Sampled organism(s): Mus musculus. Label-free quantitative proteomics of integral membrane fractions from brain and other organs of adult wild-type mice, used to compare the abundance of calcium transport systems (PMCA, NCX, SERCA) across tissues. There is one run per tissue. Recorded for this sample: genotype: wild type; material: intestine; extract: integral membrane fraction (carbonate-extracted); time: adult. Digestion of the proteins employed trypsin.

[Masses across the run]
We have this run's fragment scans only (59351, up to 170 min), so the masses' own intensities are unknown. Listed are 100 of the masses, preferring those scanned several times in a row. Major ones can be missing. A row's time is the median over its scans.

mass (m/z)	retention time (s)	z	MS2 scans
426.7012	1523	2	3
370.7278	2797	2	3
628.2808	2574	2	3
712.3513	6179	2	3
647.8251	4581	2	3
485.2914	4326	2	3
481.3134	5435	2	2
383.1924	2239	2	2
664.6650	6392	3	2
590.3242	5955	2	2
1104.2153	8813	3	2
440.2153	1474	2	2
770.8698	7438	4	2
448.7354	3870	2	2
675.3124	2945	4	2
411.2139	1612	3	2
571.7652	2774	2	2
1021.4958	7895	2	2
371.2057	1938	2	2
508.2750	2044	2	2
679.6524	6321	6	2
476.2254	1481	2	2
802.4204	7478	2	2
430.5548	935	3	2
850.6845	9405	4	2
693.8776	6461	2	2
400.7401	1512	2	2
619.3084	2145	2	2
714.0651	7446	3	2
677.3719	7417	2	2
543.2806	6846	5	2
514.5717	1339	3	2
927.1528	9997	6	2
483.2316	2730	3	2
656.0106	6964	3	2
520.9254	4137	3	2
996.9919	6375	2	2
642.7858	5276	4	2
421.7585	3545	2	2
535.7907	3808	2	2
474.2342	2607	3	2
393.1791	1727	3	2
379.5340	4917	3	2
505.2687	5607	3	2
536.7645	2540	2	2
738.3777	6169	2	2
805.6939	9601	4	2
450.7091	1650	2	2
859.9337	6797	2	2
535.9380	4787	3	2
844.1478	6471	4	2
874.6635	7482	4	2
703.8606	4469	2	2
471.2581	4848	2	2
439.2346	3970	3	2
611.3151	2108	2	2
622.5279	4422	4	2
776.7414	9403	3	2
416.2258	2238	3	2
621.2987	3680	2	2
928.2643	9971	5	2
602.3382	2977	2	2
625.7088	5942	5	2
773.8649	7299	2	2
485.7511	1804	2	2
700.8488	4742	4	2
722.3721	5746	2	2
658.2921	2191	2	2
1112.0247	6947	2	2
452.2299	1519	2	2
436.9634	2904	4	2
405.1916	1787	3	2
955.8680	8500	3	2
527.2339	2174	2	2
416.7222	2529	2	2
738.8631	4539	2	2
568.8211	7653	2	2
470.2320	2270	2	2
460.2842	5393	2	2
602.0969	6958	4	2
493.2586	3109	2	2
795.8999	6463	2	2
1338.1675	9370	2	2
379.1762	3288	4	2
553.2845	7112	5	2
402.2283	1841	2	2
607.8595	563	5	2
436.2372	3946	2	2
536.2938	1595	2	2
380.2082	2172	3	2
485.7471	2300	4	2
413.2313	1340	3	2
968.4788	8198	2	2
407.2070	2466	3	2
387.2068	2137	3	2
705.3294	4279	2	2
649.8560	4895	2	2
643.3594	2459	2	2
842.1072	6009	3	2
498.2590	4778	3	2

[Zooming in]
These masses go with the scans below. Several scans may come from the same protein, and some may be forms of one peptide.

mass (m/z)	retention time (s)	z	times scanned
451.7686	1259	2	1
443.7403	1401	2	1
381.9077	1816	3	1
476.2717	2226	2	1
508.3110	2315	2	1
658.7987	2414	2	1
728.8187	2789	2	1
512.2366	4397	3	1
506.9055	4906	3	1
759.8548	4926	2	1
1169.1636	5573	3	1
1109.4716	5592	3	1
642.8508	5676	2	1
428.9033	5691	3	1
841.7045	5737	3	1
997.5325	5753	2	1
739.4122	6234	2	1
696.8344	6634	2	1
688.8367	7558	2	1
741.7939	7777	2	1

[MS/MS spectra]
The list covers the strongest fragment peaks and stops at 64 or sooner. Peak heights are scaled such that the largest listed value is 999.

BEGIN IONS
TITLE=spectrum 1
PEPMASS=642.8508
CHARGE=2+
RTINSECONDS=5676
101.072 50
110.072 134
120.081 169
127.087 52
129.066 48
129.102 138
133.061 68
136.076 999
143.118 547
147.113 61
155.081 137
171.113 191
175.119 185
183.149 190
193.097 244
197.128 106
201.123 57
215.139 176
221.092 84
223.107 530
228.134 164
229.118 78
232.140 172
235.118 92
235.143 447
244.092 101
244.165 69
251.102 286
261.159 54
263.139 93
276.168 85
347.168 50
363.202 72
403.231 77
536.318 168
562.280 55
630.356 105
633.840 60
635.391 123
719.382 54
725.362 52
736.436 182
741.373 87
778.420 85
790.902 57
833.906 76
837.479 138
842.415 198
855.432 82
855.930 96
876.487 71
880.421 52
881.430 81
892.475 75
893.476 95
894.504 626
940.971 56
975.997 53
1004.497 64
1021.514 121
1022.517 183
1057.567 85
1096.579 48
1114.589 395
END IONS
Fragment annotation:
175.12,y1+ +R
276.17,y2+ +T
536.32,y4+ +FI
635.39,y5+ +V
736.44,y6+ +T
837.48,y7+ +T
894.50,y8+ +G
1057.57,y9+ +Y
1114.59,y10+ +G
171.11,b2+ +GI
228.13,b3+ +G
876.49,y8-H2O+
1096.58,y10-H2O+
143.12,a2+
633.84,precursor-H2O++
193.10,GY-CO internal
197.13,IT-H2O internal
201.12,TV internal
215.14,IT internal
221.09,GY internal
261.16,FI internal
120.08,immonium F
136.08,immonium Y
Possible sequences:
- GIGYGTTVFITR (prob. 0.99)
Source protein: Meprin A subunit beta (Mep1b, Q61847)

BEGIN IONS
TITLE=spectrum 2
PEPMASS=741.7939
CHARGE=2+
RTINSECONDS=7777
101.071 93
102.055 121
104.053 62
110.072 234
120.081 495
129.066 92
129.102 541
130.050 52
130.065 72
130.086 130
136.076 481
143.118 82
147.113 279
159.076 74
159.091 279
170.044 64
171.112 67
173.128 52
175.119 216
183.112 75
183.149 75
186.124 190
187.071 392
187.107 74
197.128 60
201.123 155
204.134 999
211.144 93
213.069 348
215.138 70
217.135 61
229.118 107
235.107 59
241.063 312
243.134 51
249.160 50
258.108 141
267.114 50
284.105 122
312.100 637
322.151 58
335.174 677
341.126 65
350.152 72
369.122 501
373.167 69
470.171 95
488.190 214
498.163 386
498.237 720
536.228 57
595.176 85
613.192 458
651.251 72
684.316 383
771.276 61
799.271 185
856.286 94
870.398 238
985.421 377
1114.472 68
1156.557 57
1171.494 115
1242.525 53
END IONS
Fragment annotation:
147.11,y1+ +K
204.13,y2+ +G
335.17,y3+ +M
498.24,y4+ +Y
684.32,y5+ +W
870.40,y6+ +W
985.42,y7+ +D
1114.47,y8+ +E
1171.49,y9+ +G
1242.53,y10+ +A
241.06,b2+ +C(pyrocam)P
312.10,b3+ +A
369.12,b4+ +G
498.16,b5+ +E
613.19,b6+ +D
799.27,b7+ +W
129.10,y1-H2O+
130.09,y1-NH3+
186.12,y2-H2O+
187.11,y2-NH3+
595.18,b6-H2O+
213.07,a2+
284.11,a3+
341.13,a4+
470.17,a5+
771.28,a7+
101.07,AG-CO internal
129.07,AG internal
159.08,GE-CO internal
187.07,GE internal
258.11,AGE internal
350.15,WY internal
373.17,WW internal
488.19,DWW internal
536.23,WWY internal
651.25,DWWY internal
102.06,immonium E
104.05,immonium M
136.08,immonium Y
159.09,immonium W
Possible sequences:
- C(pyrocam)PAGEDWWYMGK (prob. 0.75)
Source protein: Meprin A subunit beta (Mep1b, Q61847), if the peptide is right

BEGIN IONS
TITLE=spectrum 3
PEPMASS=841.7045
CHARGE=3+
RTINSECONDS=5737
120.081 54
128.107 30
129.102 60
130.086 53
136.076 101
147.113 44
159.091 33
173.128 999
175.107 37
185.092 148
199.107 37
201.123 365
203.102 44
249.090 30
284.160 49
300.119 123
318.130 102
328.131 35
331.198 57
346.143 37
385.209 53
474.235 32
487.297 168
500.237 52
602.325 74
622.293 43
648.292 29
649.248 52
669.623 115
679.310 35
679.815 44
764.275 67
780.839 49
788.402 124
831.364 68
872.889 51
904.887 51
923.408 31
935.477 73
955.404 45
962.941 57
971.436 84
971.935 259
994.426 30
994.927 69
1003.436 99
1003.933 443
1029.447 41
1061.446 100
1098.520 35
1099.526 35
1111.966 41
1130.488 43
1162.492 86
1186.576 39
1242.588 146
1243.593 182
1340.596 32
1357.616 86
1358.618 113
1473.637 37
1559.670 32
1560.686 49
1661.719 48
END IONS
Fragment annotation:
147.11,y1+ +K
331.20,y3+ +PS
487.30,y4+ +R
602.33,y5+ +D
788.40,y6+ +W
935.48,y7+ +F
1098.52,y8+ +Y
1242.59,y10+ +GS
1357.62,y11+ +N(deam)
679.31,y11++
1559.67,y13+ +SD
1003.44,y17++
201.12,b2+ +SI
129.10,y1-H2O+
130.09,y1-NH3+
1340.60,y11-NH3+
971.44,y17-CH4SO++
994.43,y17-H2O++
994.93,y17-NH3++
284.16,b3-H2O+
385.21,b4-H2O+
500.24,b5-H2O+
173.13,a2+
175.11,TT-CO internal
185.09,PS internal
199.11,PT internal
203.10,TT internal
249.09,TM(ox) internal
300.12,TTD-H2O internal
318.13,TTD internal
328.13,PTM(ox)-H2O internal
346.14,PTM(ox) internal
649.25,PTM(ox)TSD internal
120.08,immonium F
136.08,immonium Y
159.09,immonium W
679.82,y11++ iso1
1099.53,y8+ iso1
1243.59,y10+ iso1
1358.62,y11+ iso1
1560.69,y13+ iso1
Possible sequences:
- SITTDPTM(ox)TSDN(deam)GSYFWDRPSK (prob. 0.85)
- SITTDP(ox)TMTSDN(deam)GSYFWDRPSK (prob. 0.05)
The site of the modification is ambiguous.
Source protein: Meprin A subunit beta (Mep1b, Q61847)

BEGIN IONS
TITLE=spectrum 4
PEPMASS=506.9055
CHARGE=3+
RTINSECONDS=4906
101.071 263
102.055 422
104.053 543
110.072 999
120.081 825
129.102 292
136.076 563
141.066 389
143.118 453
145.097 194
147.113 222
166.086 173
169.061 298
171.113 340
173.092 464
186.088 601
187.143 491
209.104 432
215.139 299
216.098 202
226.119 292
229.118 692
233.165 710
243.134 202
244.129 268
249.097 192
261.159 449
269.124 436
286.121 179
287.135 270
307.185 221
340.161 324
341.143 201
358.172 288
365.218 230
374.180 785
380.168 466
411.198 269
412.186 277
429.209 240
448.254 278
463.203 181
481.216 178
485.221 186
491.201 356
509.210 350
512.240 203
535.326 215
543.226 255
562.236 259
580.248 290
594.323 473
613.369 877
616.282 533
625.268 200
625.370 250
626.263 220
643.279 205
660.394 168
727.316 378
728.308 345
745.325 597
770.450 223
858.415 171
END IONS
Fragment annotation:
166.09,y1+ +F
374.18,y3+ +HA
616.28,y5+ +NQ
745.33,y6+ +E
858.42,y7+ +L
186.09,b2+ +AN
287.14,b3+ +T
358.17,b4+ +A
429.21,b5+ +A
727.32,y6-H2O+
169.06,b2-NH3+
269.12,b3-H2O+
340.16,b4-H2O+
341.14,b4-NH3+
411.20,b5-H2O+
412.19,b5-NH3+
543.23,b6-NH3+
145.10,TA-CO internal
173.09,TA internal
187.14,TL-CO internal
209.10,HA internal
215.14,TL internal
216.10,NT internal
226.12,TAA-H2O internal
243.13,LE internal
244.13,TAA internal
380.17,NQH internal
509.21,ENQH internal
101.07,immonium Q
102.06,immonium E
104.05,immonium M
110.07,immonium H
120.08,immonium F
Possible sequences:
- ANTAAMTLENQHAF (prob. 0.99)
Source protein: Meprin A subunit beta (Mep1b, Q61847)

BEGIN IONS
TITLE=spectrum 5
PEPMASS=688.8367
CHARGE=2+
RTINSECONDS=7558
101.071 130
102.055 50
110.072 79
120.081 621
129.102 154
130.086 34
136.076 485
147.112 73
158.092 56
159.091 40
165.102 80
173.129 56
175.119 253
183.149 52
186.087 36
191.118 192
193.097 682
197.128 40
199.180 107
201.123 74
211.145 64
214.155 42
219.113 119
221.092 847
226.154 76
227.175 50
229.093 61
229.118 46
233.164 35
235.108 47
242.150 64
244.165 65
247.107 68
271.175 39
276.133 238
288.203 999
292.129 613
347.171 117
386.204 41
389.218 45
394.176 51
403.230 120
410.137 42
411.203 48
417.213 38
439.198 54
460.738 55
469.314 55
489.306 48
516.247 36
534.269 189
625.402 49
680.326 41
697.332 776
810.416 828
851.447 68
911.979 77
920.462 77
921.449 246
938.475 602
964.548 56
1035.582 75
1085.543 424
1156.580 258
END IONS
Fragment annotation:
175.12,y1+ +R
288.20,y2+ +L
403.23,y3+ +D
534.27,y4+ +M
697.33,y5+ +Y
810.42,y6+ +I
938.48,y7+ +Q
1085.54,y8+ +F
1156.58,y9+ +A
221.09,b2+ +GY
292.13,b3+ +A
439.20,b4+ +F
158.09,y1-NH3+
271.18,y2-NH3+
386.20,y3-NH3+
920.46,y7-H2O+
921.45,y7-NH3+
460.74,y7-H2O++
193.10,a2+
411.20,a4+
680.33,precursor-NH3++
191.12,AF-CO internal
201.12,DL-CO internal
214.16,QI-CO internal
219.11,AF internal
229.12,DL internal
235.11,YA internal
242.15,QI internal
276.13,FQ internal
347.17,AFQ internal
389.22,FQI internal
410.14,YMD internal
101.07,immonium Q
120.08,immonium F
136.08,immonium Y
Possible sequences:
- GYAFQIYMDLR (prob. 0.99)
Source protein: Meprin A subunit beta (Mep1b, Q61847)

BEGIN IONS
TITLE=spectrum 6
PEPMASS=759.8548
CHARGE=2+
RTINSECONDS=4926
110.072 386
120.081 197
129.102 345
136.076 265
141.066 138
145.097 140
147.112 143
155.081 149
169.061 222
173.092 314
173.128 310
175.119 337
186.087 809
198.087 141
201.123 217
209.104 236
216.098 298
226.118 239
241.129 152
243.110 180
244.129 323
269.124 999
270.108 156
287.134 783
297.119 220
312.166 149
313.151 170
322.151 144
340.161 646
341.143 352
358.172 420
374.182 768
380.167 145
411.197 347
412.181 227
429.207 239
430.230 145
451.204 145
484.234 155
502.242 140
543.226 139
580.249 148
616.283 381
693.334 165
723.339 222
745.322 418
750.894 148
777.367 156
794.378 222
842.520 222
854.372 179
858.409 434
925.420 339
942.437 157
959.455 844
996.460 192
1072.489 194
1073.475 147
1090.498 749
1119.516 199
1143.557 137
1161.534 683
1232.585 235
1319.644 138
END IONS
Same neutral mass as scan 4, in a different charge state and at about the same time. The peaks in common include that scan's b2+, b3+, b4+, b5+, y3+, y5+, y6+ and y7+.
Fragment annotation:
374.18,y3+ +HAF
502.24,y4+ +Q
616.28,y5+ +N
745.32,y6+ +E
858.41,y7+ +L
959.46,y8+ +T
1090.50,y9+ +M
1161.53,y10+ +A
186.09,b2+ +AN
287.13,b3+ +T
358.17,b4+ +A
429.21,b5+ +A
942.44,y8-NH3+
1072.49,y9-H2O+
1073.48,y9-NH3+
169.06,b2-NH3+
269.12,b3-H2O+
270.11,b3-NH3+
340.16,b4-H2O+
341.14,b4-NH3+
411.20,b5-H2O+
412.18,b5-NH3+
543.23,b6-NH3+
145.10,TA-CO internal
155.08,TA-H2O internal
173.09,TA internal
198.09,NT-H2O internal
209.10,HA internal
216.10,NT internal
226.12,TAA-H2O internal
243.11,NQ internal
244.13,TAA internal
380.17,NQH internal
451.20,NQHA internal
110.07,immonium H
120.08,immonium F
Possible sequences:
- ANTAAMTLENQHAF (prob. 0.99)
Source protein: Meprin A subunit beta (Mep1b, Q61847)

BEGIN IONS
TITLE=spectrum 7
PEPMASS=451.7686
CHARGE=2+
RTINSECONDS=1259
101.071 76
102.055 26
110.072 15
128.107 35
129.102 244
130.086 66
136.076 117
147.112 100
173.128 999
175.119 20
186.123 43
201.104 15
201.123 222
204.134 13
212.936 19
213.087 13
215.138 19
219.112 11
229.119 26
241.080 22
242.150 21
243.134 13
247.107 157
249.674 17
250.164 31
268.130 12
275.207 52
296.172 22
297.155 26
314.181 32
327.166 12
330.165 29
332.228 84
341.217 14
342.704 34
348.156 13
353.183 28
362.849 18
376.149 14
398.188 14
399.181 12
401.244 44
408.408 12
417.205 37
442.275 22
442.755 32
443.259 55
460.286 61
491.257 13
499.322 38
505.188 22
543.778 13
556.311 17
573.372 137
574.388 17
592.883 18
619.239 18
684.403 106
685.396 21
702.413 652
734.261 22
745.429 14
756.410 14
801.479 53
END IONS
Fragment annotation:
147.11,y1+ +K
275.21,y2+ +K
332.23,y3+ +G
460.29,y4+ +Q
573.37,y5+ +L
702.41,y6+ +E
801.48,y7+ +V
401.24,y7++
201.12,b2+ +TV
330.17,b3+ +E
129.10,y1-H2O+
130.09,y1-NH3+
442.28,y4-H2O+
684.40,y6-H2O+
342.70,y6-H2O++
173.13,a2+
443.26,precursor-NH3++
186.12,GK internal
215.14,EL-CO internal
229.12,VE internal
242.15,LQ internal
243.13,EL internal
314.18,QGK internal
101.07,immonium Q
102.06,immonium E
Possible sequences:
- TVELQGKK (prob. 0.99)
Source protein: Ras-related protein Rab-10 (Rab10, P61027)

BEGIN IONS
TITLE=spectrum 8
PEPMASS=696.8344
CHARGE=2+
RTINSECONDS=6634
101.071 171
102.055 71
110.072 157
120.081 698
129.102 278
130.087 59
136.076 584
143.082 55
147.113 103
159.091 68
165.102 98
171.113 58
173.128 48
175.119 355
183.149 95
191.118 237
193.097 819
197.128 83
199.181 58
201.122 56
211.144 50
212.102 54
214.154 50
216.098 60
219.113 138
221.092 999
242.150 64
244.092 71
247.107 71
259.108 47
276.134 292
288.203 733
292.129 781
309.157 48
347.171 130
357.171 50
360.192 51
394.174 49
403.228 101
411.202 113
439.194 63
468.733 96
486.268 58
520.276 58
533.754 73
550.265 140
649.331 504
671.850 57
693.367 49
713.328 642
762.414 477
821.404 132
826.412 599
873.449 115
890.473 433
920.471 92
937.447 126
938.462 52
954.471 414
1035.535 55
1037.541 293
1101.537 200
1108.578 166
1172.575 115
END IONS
Against scan 5, this peptide measures about 16.00 Da heavier. Shared peaks include that scan's b2+, b3+, b4+, y1+, y2+ and y3+. Shifted by that mass: scan 5's y4+ to 550.27, y5+ to 713.33, y6+ to 826.41, y7+ to 954.47, y8+ to 1101.54.
Fragment annotation:
175.12,y1+ +R
288.20,y2+ +L
403.23,y3+ +D
550.27,y4+ +M(ox)
713.33,y5+ +Y
357.17,y5++
826.41,y6+ +I
954.47,y7+ +Q
1101.54,y8+ +F
1172.58,y9+ +A
221.09,b2+ +GY
292.13,b3+ +A
439.19,b4+ +F
486.27,y4-CH4SO+
649.33,y5-CH4SO+
762.41,y6-CH4SO+
890.47,y7-CH4SO+
937.45,y7-NH3+
468.73,y7-H2O++
1037.54,y8-CH4SO+
1108.58,y9-CH4SO+
193.10,a2+
411.20,a4+
191.12,AF-CO internal
214.15,QI-CO internal
219.11,AF internal
242.15,QI internal
276.13,FQ internal
347.17,AFQ internal
101.07,immonium Q
120.08,immonium F
136.08,immonium Y
Possible sequences:
- GYAFQIYM(ox)DLR (prob. 0.99)
Source protein: Meprin A subunit beta (Mep1b, Q61847)

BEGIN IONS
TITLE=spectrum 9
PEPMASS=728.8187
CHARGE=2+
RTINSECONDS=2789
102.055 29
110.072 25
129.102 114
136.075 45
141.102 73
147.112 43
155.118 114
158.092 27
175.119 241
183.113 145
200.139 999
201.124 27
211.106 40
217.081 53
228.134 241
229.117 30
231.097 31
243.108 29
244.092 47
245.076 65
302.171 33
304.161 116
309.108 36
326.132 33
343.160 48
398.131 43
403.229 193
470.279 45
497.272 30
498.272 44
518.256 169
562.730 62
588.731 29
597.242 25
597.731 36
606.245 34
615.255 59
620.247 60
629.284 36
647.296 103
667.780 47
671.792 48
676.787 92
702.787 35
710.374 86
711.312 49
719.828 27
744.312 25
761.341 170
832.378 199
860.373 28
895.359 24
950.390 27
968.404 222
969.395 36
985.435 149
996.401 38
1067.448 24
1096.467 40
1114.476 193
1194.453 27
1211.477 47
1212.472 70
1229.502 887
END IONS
Fragment annotation:
175.12,y1+ +R
304.16,y2+ +E
403.23,y3+ +V
518.26,y4+ +D
647.30,y5+ +E
761.34,y6+ +N
832.38,y7+ +A
985.44,y8+ +H(ox)
1114.48,y9+ +E
1229.50,y10+ +D
615.26,y10++
671.79,y11++ +I
228.13,b2+ +NI
343.16,b3+ +D
158.09,y1-NH3+
629.28,y5-H2O+
744.31,y6-NH3+
968.40,y8-NH3+
1096.47,y9-H2O+
1212.47,y10-NH3+
606.25,y10-H2O++
211.11,b2-NH3+
326.13,b3-NH3+
200.14,a2+
201.12,ID-CO internal
217.08,DE-CO internal
229.12,ID internal
244.09,NE internal
245.08,DE internal
398.13,DEH(ox) internal
102.06,immonium E
110.07,immonium H
Possible sequences:
- NIDEH(ox)ANEDVER (prob. 0.90)
Source protein: Ras-related protein Rab-10 (Rab10, P61027)

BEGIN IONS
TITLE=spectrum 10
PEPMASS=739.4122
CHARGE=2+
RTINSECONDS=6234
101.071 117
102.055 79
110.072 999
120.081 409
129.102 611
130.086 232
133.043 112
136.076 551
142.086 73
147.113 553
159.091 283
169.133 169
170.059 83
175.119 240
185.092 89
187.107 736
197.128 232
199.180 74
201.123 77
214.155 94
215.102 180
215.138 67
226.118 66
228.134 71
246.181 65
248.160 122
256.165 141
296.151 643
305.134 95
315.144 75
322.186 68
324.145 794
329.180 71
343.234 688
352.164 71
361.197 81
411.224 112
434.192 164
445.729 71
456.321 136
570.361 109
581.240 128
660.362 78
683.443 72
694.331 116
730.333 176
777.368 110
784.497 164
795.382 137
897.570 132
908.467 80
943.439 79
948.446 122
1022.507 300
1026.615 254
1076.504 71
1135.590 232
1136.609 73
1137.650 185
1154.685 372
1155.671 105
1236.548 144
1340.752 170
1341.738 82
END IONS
Fragment annotation:
147.11,y1+ +K
246.18,y2+ +V
343.23,y3+ +P
456.32,y4+ +L
570.36,y5+ +N
683.44,y6+ +L
784.50,y7+ +T
897.57,y8+ +I
1026.62,y9+ +E
1154.69,y10+ +Q
1340.75,y11+ +W
324.15,b2+ +HW
581.24,b4+ +QE
694.33,b5+ +I
795.38,b6+ +T
908.47,b7+ +L
1022.51,b8+ +N
1135.59,b9+ +L
129.10,y1-H2O+
130.09,y1-NH3+
1137.65,y10-NH3+
434.19,b3-H2O+
777.37,b6-H2O+
445.73,b7-H2O++
296.15,a2+
169.13,PV-CO internal
197.13,PV internal
215.14,IT internal
228.13,LN internal
315.14,WQ internal
329.18,TLN internal
101.07,immonium Q
102.06,immonium E
110.07,immonium H
159.09,immonium W
Possible sequences:
- HWQEITLNLPVK (prob. 0.99)
Source protein: Dolichyl pyrophosphate Man9GlcNAc2 alpha-1,3-glucosyltransferase (Alg6, Q3TAE8)

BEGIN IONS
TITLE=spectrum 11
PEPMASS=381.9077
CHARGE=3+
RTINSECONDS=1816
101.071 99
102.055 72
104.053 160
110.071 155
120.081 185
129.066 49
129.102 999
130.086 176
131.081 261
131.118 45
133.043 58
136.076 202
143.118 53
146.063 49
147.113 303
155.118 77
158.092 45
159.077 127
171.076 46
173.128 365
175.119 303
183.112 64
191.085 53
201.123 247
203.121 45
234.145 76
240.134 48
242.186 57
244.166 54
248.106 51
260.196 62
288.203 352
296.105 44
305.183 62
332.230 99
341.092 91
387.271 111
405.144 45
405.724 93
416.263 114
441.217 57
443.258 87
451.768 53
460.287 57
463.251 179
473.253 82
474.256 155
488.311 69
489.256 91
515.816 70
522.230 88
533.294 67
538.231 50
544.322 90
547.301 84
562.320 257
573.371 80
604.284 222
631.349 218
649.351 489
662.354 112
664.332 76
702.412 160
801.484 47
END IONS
Relative to scan 7, this peptide measures about 241.18 Da heavier. Shared peaks include scan 7's y1+, y3+, y4+, y5+, y6+ and y7+.
Fragment annotation:
147.11,y1+ +K
332.23,y3+ +GK
460.29,y4+ +Q
573.37,y5+ +L
702.41,y6+ +E
801.48,y7+ +V
451.77,y8++ +T
515.82,y9++ +K
242.19,b2+ +IK
129.10,y1-H2O+
130.09,y1-NH3+
443.26,y4-NH3+
101.07,immonium Q
102.06,immonium E
Possible sequences:
- IKTVELQGKK (prob. 0.90)
Source protein: Ras-related protein Rab-10 (Rab10, P61027)

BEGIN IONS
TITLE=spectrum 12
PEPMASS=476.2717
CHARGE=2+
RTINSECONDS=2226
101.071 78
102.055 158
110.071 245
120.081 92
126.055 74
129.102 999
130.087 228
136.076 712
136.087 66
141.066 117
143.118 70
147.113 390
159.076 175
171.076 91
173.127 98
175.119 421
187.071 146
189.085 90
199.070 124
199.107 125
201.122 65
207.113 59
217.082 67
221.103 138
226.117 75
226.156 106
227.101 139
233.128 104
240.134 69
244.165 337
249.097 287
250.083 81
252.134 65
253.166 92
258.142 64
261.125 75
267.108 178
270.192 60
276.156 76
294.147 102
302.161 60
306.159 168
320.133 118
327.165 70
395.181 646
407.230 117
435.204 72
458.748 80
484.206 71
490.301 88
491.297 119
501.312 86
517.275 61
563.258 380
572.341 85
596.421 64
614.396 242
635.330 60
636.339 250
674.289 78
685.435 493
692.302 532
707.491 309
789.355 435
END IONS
Fragment annotation:
175.12,y1+ +R
501.31,y4+ +QVV
614.40,y5+ +L
685.44,y6+ +A
267.11,b2+ +EH
226.12,b4++ +AL
249.10,b2-H2O+
320.13,b3-H2O+
102.06,a1+
101.07,immonium Q
110.07,immonium H
Possible sequences:
- EHALQVVR (prob. 0.95)
Source protein: Dolichyl pyrophosphate Man9GlcNAc2 alpha-1,3-glucosyltransferase (Alg6, Q3TAE8)
Probable co-eluting peptide: YPEQEMR, charge 2, m/z 476.71; its peaks: b2+ 261.13, y2+ 306.16, y3+ 435.20, y4+ 563.26, y5+ 692.30, y6+ 789.36

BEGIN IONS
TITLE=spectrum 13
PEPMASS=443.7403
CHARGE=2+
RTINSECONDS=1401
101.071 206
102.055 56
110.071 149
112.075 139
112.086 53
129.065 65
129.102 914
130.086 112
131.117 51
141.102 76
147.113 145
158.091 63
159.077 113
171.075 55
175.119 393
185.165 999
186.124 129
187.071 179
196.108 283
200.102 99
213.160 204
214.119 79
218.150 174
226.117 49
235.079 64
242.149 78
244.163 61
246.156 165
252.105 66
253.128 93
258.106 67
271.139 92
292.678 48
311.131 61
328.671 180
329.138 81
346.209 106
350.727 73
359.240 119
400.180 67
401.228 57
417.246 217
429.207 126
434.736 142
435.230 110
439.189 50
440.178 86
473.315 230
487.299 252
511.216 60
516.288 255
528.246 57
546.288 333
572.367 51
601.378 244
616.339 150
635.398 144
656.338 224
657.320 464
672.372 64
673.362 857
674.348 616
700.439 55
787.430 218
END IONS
Fragment annotation:
175.12,y1+ +R
246.16,y2+ +A
359.24,y3+ +I
487.30,y4+ +Q
616.34,y5+ +E
673.36,y6+ +G
401.23,y7++ +K
214.12,b2+ +(fo)-GK
271.14,b3+ +G
400.18,b4+ +E
528.25,b5+ +Q
158.09,y1-NH3+
656.34,y6-NH3+
328.67,y6-NH3++
196.11,b2-H2O+
253.13,b3-H2O+
511.22,b5-NH3+
186.12,a2+
434.74,precursor-H2O++
435.23,precursor-NH3++
101.07,immonium Q
102.06,immonium E
112.09,immonium R-NH3
Possible sequences:
- (fo)-GKGEQIAR (prob. 0.90)
Source protein: Ras-related protein Rab-10 (Rab10, P61027)

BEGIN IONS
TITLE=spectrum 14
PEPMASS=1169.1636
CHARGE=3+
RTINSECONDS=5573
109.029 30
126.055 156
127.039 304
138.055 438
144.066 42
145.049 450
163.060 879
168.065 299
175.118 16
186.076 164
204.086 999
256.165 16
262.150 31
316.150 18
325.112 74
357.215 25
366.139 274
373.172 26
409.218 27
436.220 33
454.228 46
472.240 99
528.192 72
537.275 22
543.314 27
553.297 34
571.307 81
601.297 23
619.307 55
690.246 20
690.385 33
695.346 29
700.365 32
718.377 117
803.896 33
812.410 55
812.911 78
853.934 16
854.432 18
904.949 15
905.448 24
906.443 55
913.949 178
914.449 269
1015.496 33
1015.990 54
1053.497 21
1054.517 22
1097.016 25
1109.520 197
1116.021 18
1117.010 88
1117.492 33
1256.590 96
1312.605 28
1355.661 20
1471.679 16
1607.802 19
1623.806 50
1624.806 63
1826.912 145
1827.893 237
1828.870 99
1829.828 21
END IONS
Fragment annotation:
175.12,y1+ +R
262.15,y2+ +S
409.22,y3+ +F
537.28,y4+ +Q
695.35,y6+ +GT
906.44,y8+ +PN
256.17,b3+ +VGV
357.22,b4+ +T
472.24,b5+ +D
571.31,b6+ +V
718.38,b7+ +F
454.23,b5-H2O+
553.30,b6-H2O+
700.37,b7-H2O+
543.31,a6+
690.39,a7+
138.06,HexNAc fragment oxonium
144.07,HexNAc fragment oxonium
168.07,HexNAc-2H2O oxonium
186.08,HexNAc-H2O oxonium
204.09,HexNAc oxonium
366.14,HexHexNAc oxonium
528.19,Hex2HexNAc oxonium
812.41,Y0++
913.95,Y1++
1015.50,Y2++
1623.81,Y0+
316.15,VTD internal
373.17,GVTD internal
812.91,Y0++ iso1
914.45,Y1++ iso1
1015.99,Y2++ iso1
1624.81,Y0+ iso1
Possible sequences:
- VGVTDVFPNGTQFSR plus an N-glycan near 1882 Da; its composition is open (prob. 0.90)
Source protein: Meprin A subunit beta (Mep1b, Q61847)

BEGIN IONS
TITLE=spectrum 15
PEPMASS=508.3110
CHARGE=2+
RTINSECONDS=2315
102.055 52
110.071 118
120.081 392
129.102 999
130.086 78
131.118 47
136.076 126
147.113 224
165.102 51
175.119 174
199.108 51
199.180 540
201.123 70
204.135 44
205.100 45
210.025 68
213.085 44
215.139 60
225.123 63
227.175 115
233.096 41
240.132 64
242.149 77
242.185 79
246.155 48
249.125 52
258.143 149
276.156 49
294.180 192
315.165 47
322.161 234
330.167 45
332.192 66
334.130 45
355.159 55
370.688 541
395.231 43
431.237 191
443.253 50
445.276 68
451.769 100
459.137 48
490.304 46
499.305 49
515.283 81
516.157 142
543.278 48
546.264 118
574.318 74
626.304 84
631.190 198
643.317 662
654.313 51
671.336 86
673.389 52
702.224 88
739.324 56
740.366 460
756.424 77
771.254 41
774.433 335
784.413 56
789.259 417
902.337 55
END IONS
Compared with scan 11, the neutral mass is about 128.09 Da lighter. Recurring here: scan 11's b2+ and y1+. Shifted by that mass: that scan's y3+ to 204.14 (y2+ here), y4+ to 332.19 (y3+ here), y5+ to 445.28 (y4+ here), y6+ to 574.32 (y5+ here), y7+ to 673.39 (y6+ here).
Fragment annotation:
147.11,y1+ +K
204.14,y2+ +G
332.19,y3+ +Q
445.28,y4+ +L
574.32,y5+ +E
673.39,y6+ +V
774.43,y7+ +T
451.77,y8++ +K
242.19,b2+ +IK
129.10,y1-H2O+
130.09,y1-NH3+
315.17,y3-NH3+
756.42,y7-H2O+
443.25,y8-NH3++
499.31,precursor-H2O++
102.06,immonium E
Possible sequences:
- IKTVELQGK (prob. 0.99)
Source protein: Ras-related protein Rab-10 (Rab10, P61027)

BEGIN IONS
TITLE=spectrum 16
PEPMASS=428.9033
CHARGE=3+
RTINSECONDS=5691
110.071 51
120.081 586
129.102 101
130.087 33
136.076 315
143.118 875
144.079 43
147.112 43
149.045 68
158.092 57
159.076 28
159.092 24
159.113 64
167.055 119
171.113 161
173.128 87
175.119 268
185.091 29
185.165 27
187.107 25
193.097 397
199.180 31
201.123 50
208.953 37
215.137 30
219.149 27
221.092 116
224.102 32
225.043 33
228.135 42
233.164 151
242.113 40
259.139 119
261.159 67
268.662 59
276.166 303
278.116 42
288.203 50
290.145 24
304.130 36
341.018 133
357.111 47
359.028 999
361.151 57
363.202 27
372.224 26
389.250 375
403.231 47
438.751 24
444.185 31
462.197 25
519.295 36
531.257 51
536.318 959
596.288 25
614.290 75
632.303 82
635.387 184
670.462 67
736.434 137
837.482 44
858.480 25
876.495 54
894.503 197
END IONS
The same neutral mass as scan 1, in a different charge state and at about the same time. Recurring here: scan 1's b3+, y1+, y2+, y4+, y5+, y6+, y7+ and y8+.
Fragment annotation:
175.12,y1+ +R
276.17,y2+ +T
389.25,y3+ +I
536.32,y4+ +F
268.66,y4++
635.39,y5+ +V
736.43,y6+ +T
837.48,y7+ +T
894.50,y8+ +G
171.11,b2+ +GI
228.14,b3+ +G
158.09,y1-NH3+
259.14,y2-NH3+
372.22,y3-NH3+
519.30,y4-NH3+
876.50,y8-H2O+
438.75,y8-H2O++
531.26,b6-H2O+
632.30,b7-H2O+
143.12,a2+
159.08,GT internal
173.13,TV-CO internal
193.10,GY-CO internal
201.12,TV internal
215.14,IT internal
221.09,GY internal
233.16,FI-CO internal
261.16,FI internal
278.12,GYG internal
120.08,immonium F
136.08,immonium Y
Possible sequences:
- GIGYGTTVFITR (prob. 0.99)
Source protein: Meprin A subunit beta (Mep1b, Q61847)

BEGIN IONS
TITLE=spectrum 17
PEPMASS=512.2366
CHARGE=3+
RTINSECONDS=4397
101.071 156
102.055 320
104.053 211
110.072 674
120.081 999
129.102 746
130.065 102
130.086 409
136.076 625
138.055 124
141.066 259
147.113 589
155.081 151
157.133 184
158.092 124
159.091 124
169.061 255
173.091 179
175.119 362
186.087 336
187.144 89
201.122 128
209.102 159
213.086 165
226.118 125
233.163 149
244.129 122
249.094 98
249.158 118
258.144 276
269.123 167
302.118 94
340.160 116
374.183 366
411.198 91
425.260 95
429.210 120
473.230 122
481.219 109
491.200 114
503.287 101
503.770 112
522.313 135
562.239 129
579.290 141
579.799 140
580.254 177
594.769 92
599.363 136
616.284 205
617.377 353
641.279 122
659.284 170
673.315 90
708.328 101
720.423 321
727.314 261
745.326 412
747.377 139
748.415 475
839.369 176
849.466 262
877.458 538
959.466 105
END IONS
Relative to scan 6, the neutral mass is about 15.99 Da heavier. The peaks in common include scan 6's b2+, b5+, y3+, y5+, y6+ and y8+.
Fragment annotation:
374.18,y3+ +HAF
616.28,y5+ +NQ
745.33,y6+ +E
959.47,y8+ +TL
186.09,b2+ +AN
429.21,b5+ +TAA
727.31,y6-H2O+
169.06,b2-NH3+
269.12,b3-H2O+
340.16,b4-H2O+
411.20,b5-H2O+
659.28,b7-H2O+
641.28,b12-NH3++
158.09,a2+
226.12,TAA-H2O internal
244.13,TAA internal
101.07,immonium Q
102.06,immonium E
104.05,immonium M
110.07,immonium H
120.08,immonium F
Possible sequences:
- ANTAAM(ox)TLENQHAF (prob. 0.90)
Source protein: Meprin A subunit beta (Mep1b, Q61847)

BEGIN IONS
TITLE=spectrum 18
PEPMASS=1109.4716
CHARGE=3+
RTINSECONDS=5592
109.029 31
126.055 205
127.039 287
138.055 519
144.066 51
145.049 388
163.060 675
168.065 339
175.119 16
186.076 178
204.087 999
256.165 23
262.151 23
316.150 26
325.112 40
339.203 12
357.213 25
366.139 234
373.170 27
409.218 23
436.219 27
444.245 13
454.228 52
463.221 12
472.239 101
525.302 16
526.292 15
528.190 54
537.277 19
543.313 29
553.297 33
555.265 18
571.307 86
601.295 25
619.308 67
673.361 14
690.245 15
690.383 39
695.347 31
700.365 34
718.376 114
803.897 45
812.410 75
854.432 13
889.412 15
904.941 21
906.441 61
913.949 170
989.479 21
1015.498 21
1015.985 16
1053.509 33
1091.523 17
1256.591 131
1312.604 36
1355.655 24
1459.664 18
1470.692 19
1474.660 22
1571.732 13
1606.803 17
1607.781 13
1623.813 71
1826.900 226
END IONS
Fragment annotation:
175.12,y1+ +R
262.15,y2+ +S
409.22,y3+ +F
537.28,y4+ +Q
695.35,y6+ +GT
906.44,y8+ +PN
1053.51,y9+ +F
256.17,b3+ +VGV
357.21,b4+ +T
472.24,b5+ +D
571.31,b6+ +V
718.38,b7+ +F
889.41,y8-NH3+
339.20,b4-H2O+
454.23,b5-H2O+
553.30,b6-H2O+
700.37,b7-H2O+
444.25,a5+
543.31,a6+
690.38,a7+
138.06,HexNAc fragment oxonium
144.07,HexNAc fragment oxonium
168.07,HexNAc-2H2O oxonium
186.08,HexNAc-H2O oxonium
204.09,HexNAc oxonium
366.14,HexHexNAc oxonium
528.19,Hex2HexNAc oxonium
812.41,Y0++
913.95,Y1++
1623.81,Y0+
1826.90,Y1+
316.15,VTD internal
373.17,GVTD internal
463.22,TDVF internal
Possible sequences:
- VGVTDVFPN(HexNAc2Hex8)GTQFSR (prob. 0.90)
Source protein: Meprin A subunit beta (Mep1b, Q61847)

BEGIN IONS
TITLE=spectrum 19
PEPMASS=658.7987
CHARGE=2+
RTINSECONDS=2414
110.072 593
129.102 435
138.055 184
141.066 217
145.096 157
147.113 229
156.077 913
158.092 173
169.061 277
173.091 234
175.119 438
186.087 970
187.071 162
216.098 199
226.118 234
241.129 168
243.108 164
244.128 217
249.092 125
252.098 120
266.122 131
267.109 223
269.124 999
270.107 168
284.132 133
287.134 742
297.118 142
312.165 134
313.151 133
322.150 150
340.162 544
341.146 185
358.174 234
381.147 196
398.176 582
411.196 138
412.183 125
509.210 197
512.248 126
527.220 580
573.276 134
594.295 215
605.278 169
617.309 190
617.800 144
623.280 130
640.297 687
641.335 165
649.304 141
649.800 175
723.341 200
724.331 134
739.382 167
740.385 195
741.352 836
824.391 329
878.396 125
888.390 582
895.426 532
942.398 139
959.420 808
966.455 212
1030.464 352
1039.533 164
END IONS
Against scan 17, this peptide measures about 218.11 Da lighter. The peaks in common include that scan's b2+. Moved by the same mass: scan 17's y3+ to 156.08 (y1+ here), y5+ to 398.18 (y3+ here), y6+ to 527.22 (y4+ here), y8+ to 741.35 (y6+ here).
Fragment annotation:
156.08,y1+ +H
284.13,y2+ +Q
398.18,y3+ +N
527.22,y4+ +E
640.30,y5+ +L
741.35,y6+ +T
888.39,y7+ +M(ox)
959.42,y8+ +A
1030.46,y9+ +A
623.28,y11++ +NT
186.09,b2+ +AN
287.13,b3+ +T
358.17,b4+ +A
266.12,y2-H2O+
267.11,y2-NH3+
381.15,y3-NH3+
509.21,y4-H2O+
723.34,y6-H2O+
724.33,y6-NH3+
824.39,y7-CH4SO+
895.43,y8-CH4SO+
942.40,y8-NH3+
169.06,b2-NH3+
269.12,b3-H2O+
270.11,b3-NH3+
340.16,b4-H2O+
341.15,b4-NH3+
411.20,b5-H2O+
412.18,b5-NH3+
512.25,b6-CH4SO+
158.09,a2+
649.80,precursor-H2O++
145.10,TA-CO internal
173.09,TA internal
216.10,NT internal
226.12,TAA-H2O internal
243.11,NQ internal
244.13,TAA internal
249.09,M(ox)T internal
110.07,immonium H
Possible sequences:
- ANTAAM(ox)TLENQH (prob. 0.99)
Source protein: Meprin A subunit beta (Mep1b, Q61847)

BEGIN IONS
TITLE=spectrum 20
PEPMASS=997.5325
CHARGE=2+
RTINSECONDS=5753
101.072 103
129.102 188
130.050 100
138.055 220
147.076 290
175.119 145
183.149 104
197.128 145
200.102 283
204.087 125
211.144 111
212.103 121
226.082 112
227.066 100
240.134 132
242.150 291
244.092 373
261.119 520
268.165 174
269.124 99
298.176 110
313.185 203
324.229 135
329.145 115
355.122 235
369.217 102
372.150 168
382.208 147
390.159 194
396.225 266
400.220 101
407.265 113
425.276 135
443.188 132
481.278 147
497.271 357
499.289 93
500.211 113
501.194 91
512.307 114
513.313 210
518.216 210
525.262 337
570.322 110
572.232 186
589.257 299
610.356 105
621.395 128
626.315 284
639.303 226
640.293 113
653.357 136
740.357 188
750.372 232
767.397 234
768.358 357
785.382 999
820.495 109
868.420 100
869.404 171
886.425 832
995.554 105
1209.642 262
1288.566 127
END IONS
Fragment annotation:
147.08,y1+ +Q
261.12,y2+ +N
390.16,y3+ +E
518.22,y4+ +Q
589.26,y5+ +A
785.38,y7+ +PV
886.43,y8+ +T
1209.64,y11+ +PII
242.15,b2+ +IQ
313.19,b3+ +A
400.22,b4+ +S
499.29,b5+ +V
570.32,b6+ +A
995.55,b10+
130.05,y1-NH3+
244.09,y2-NH3+
372.15,y3-H2O+
500.21,y4-H2O+
501.19,y4-NH3+
572.23,y5-NH3+
768.36,y7-NH3+
868.42,y8-H2O+
869.40,y8-NH3+
382.21,b4-H2O+
481.28,b5-H2O+
653.36,b7-H2O+
767.40,b8-H2O+
183.15,PI-CO internal
197.13,PV internal
200.10,QA internal
211.14,PI internal
212.10,NP internal
268.17,PVA internal
298.18,TPV internal
324.23,PII internal
329.15,AQE internal
396.23,PVAQ internal
425.28,PIIT internal
443.19,AQEN internal
525.26,PVAQE internal
621.40,PIITPV internal
101.07,immonium Q
Possible sequences:
- IQASVATNPIITPVAQENQ (prob. 0.99)
Source protein: Apolipoprotein E (Apoe, P08226)

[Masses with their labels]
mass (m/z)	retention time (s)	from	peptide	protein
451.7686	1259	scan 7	TVELQGKK	Rab10
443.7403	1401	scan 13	(fo)-GKGEQIAR	Rab10
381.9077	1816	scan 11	IKTVELQGKK	Rab10
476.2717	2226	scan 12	EHALQVVR	Alg6
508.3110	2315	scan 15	IKTVELQGK	Rab10
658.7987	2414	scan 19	ANTAAM(ox)TLENQH	Mep1b
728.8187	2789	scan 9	NIDEH(ox)ANEDVER	Rab10
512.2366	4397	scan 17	ANTAAM(ox)TLENQHAF	Mep1b
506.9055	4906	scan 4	ANTAAMTLENQHAF	Mep1b
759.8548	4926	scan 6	ANTAAMTLENQHAF	Mep1b
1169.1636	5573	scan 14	VGVTDVFPNGTQFSR with an N-glycan of about 1882 Da, composition not settled	Mep1b
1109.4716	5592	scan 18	VGVTDVFPN(HexNAc2Hex8)GTQFSR	Mep1b
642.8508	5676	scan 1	GIGYGTTVFITR	Mep1b
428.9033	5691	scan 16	GIGYGTTVFITR	Mep1b
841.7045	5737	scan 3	SITTDPTM(ox)TSDN(deam)GSYFWDRPSK (site uncertain)	Mep1b
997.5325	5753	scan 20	IQASVATNPIITPVAQENQ	Apoe
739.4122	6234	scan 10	HWQEITLNLPVK	Alg6
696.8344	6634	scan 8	GYAFQIYM(ox)DLR	Mep1b
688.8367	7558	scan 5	GYAFQIYMDLR	Mep1b
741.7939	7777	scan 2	C(pyrocam)PAGEDWWYMGK (uncertain)	Mep1b, if the peptide is right

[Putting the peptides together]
- Scans 1, 3, 4, 5, 6, 8, 14, 16, 17, 18 and 19: 6 peptides of Meprin A subunit beta (Mep1b, Q61847). These scans cover residues 459-469, 518-566 and 691-704 of its 704 residues. Scan 2 may belong here too.
- Scans 7, 9, 11, 13 and 15: 5 peptides of Ras-related protein Rab-10 (Rab10, P61027). These scans cover residues 48-57, 106-117 and 135-142 of its 200 residues.
- Scans 10 and 12: 2 peptides of Dolichyl pyrophosphate Man9GlcNAc2 alpha-1,3-glucosyltransferase (Alg6, Q3TAE8). These scans cover residues 43-54 and 254-261 of its 507 residues.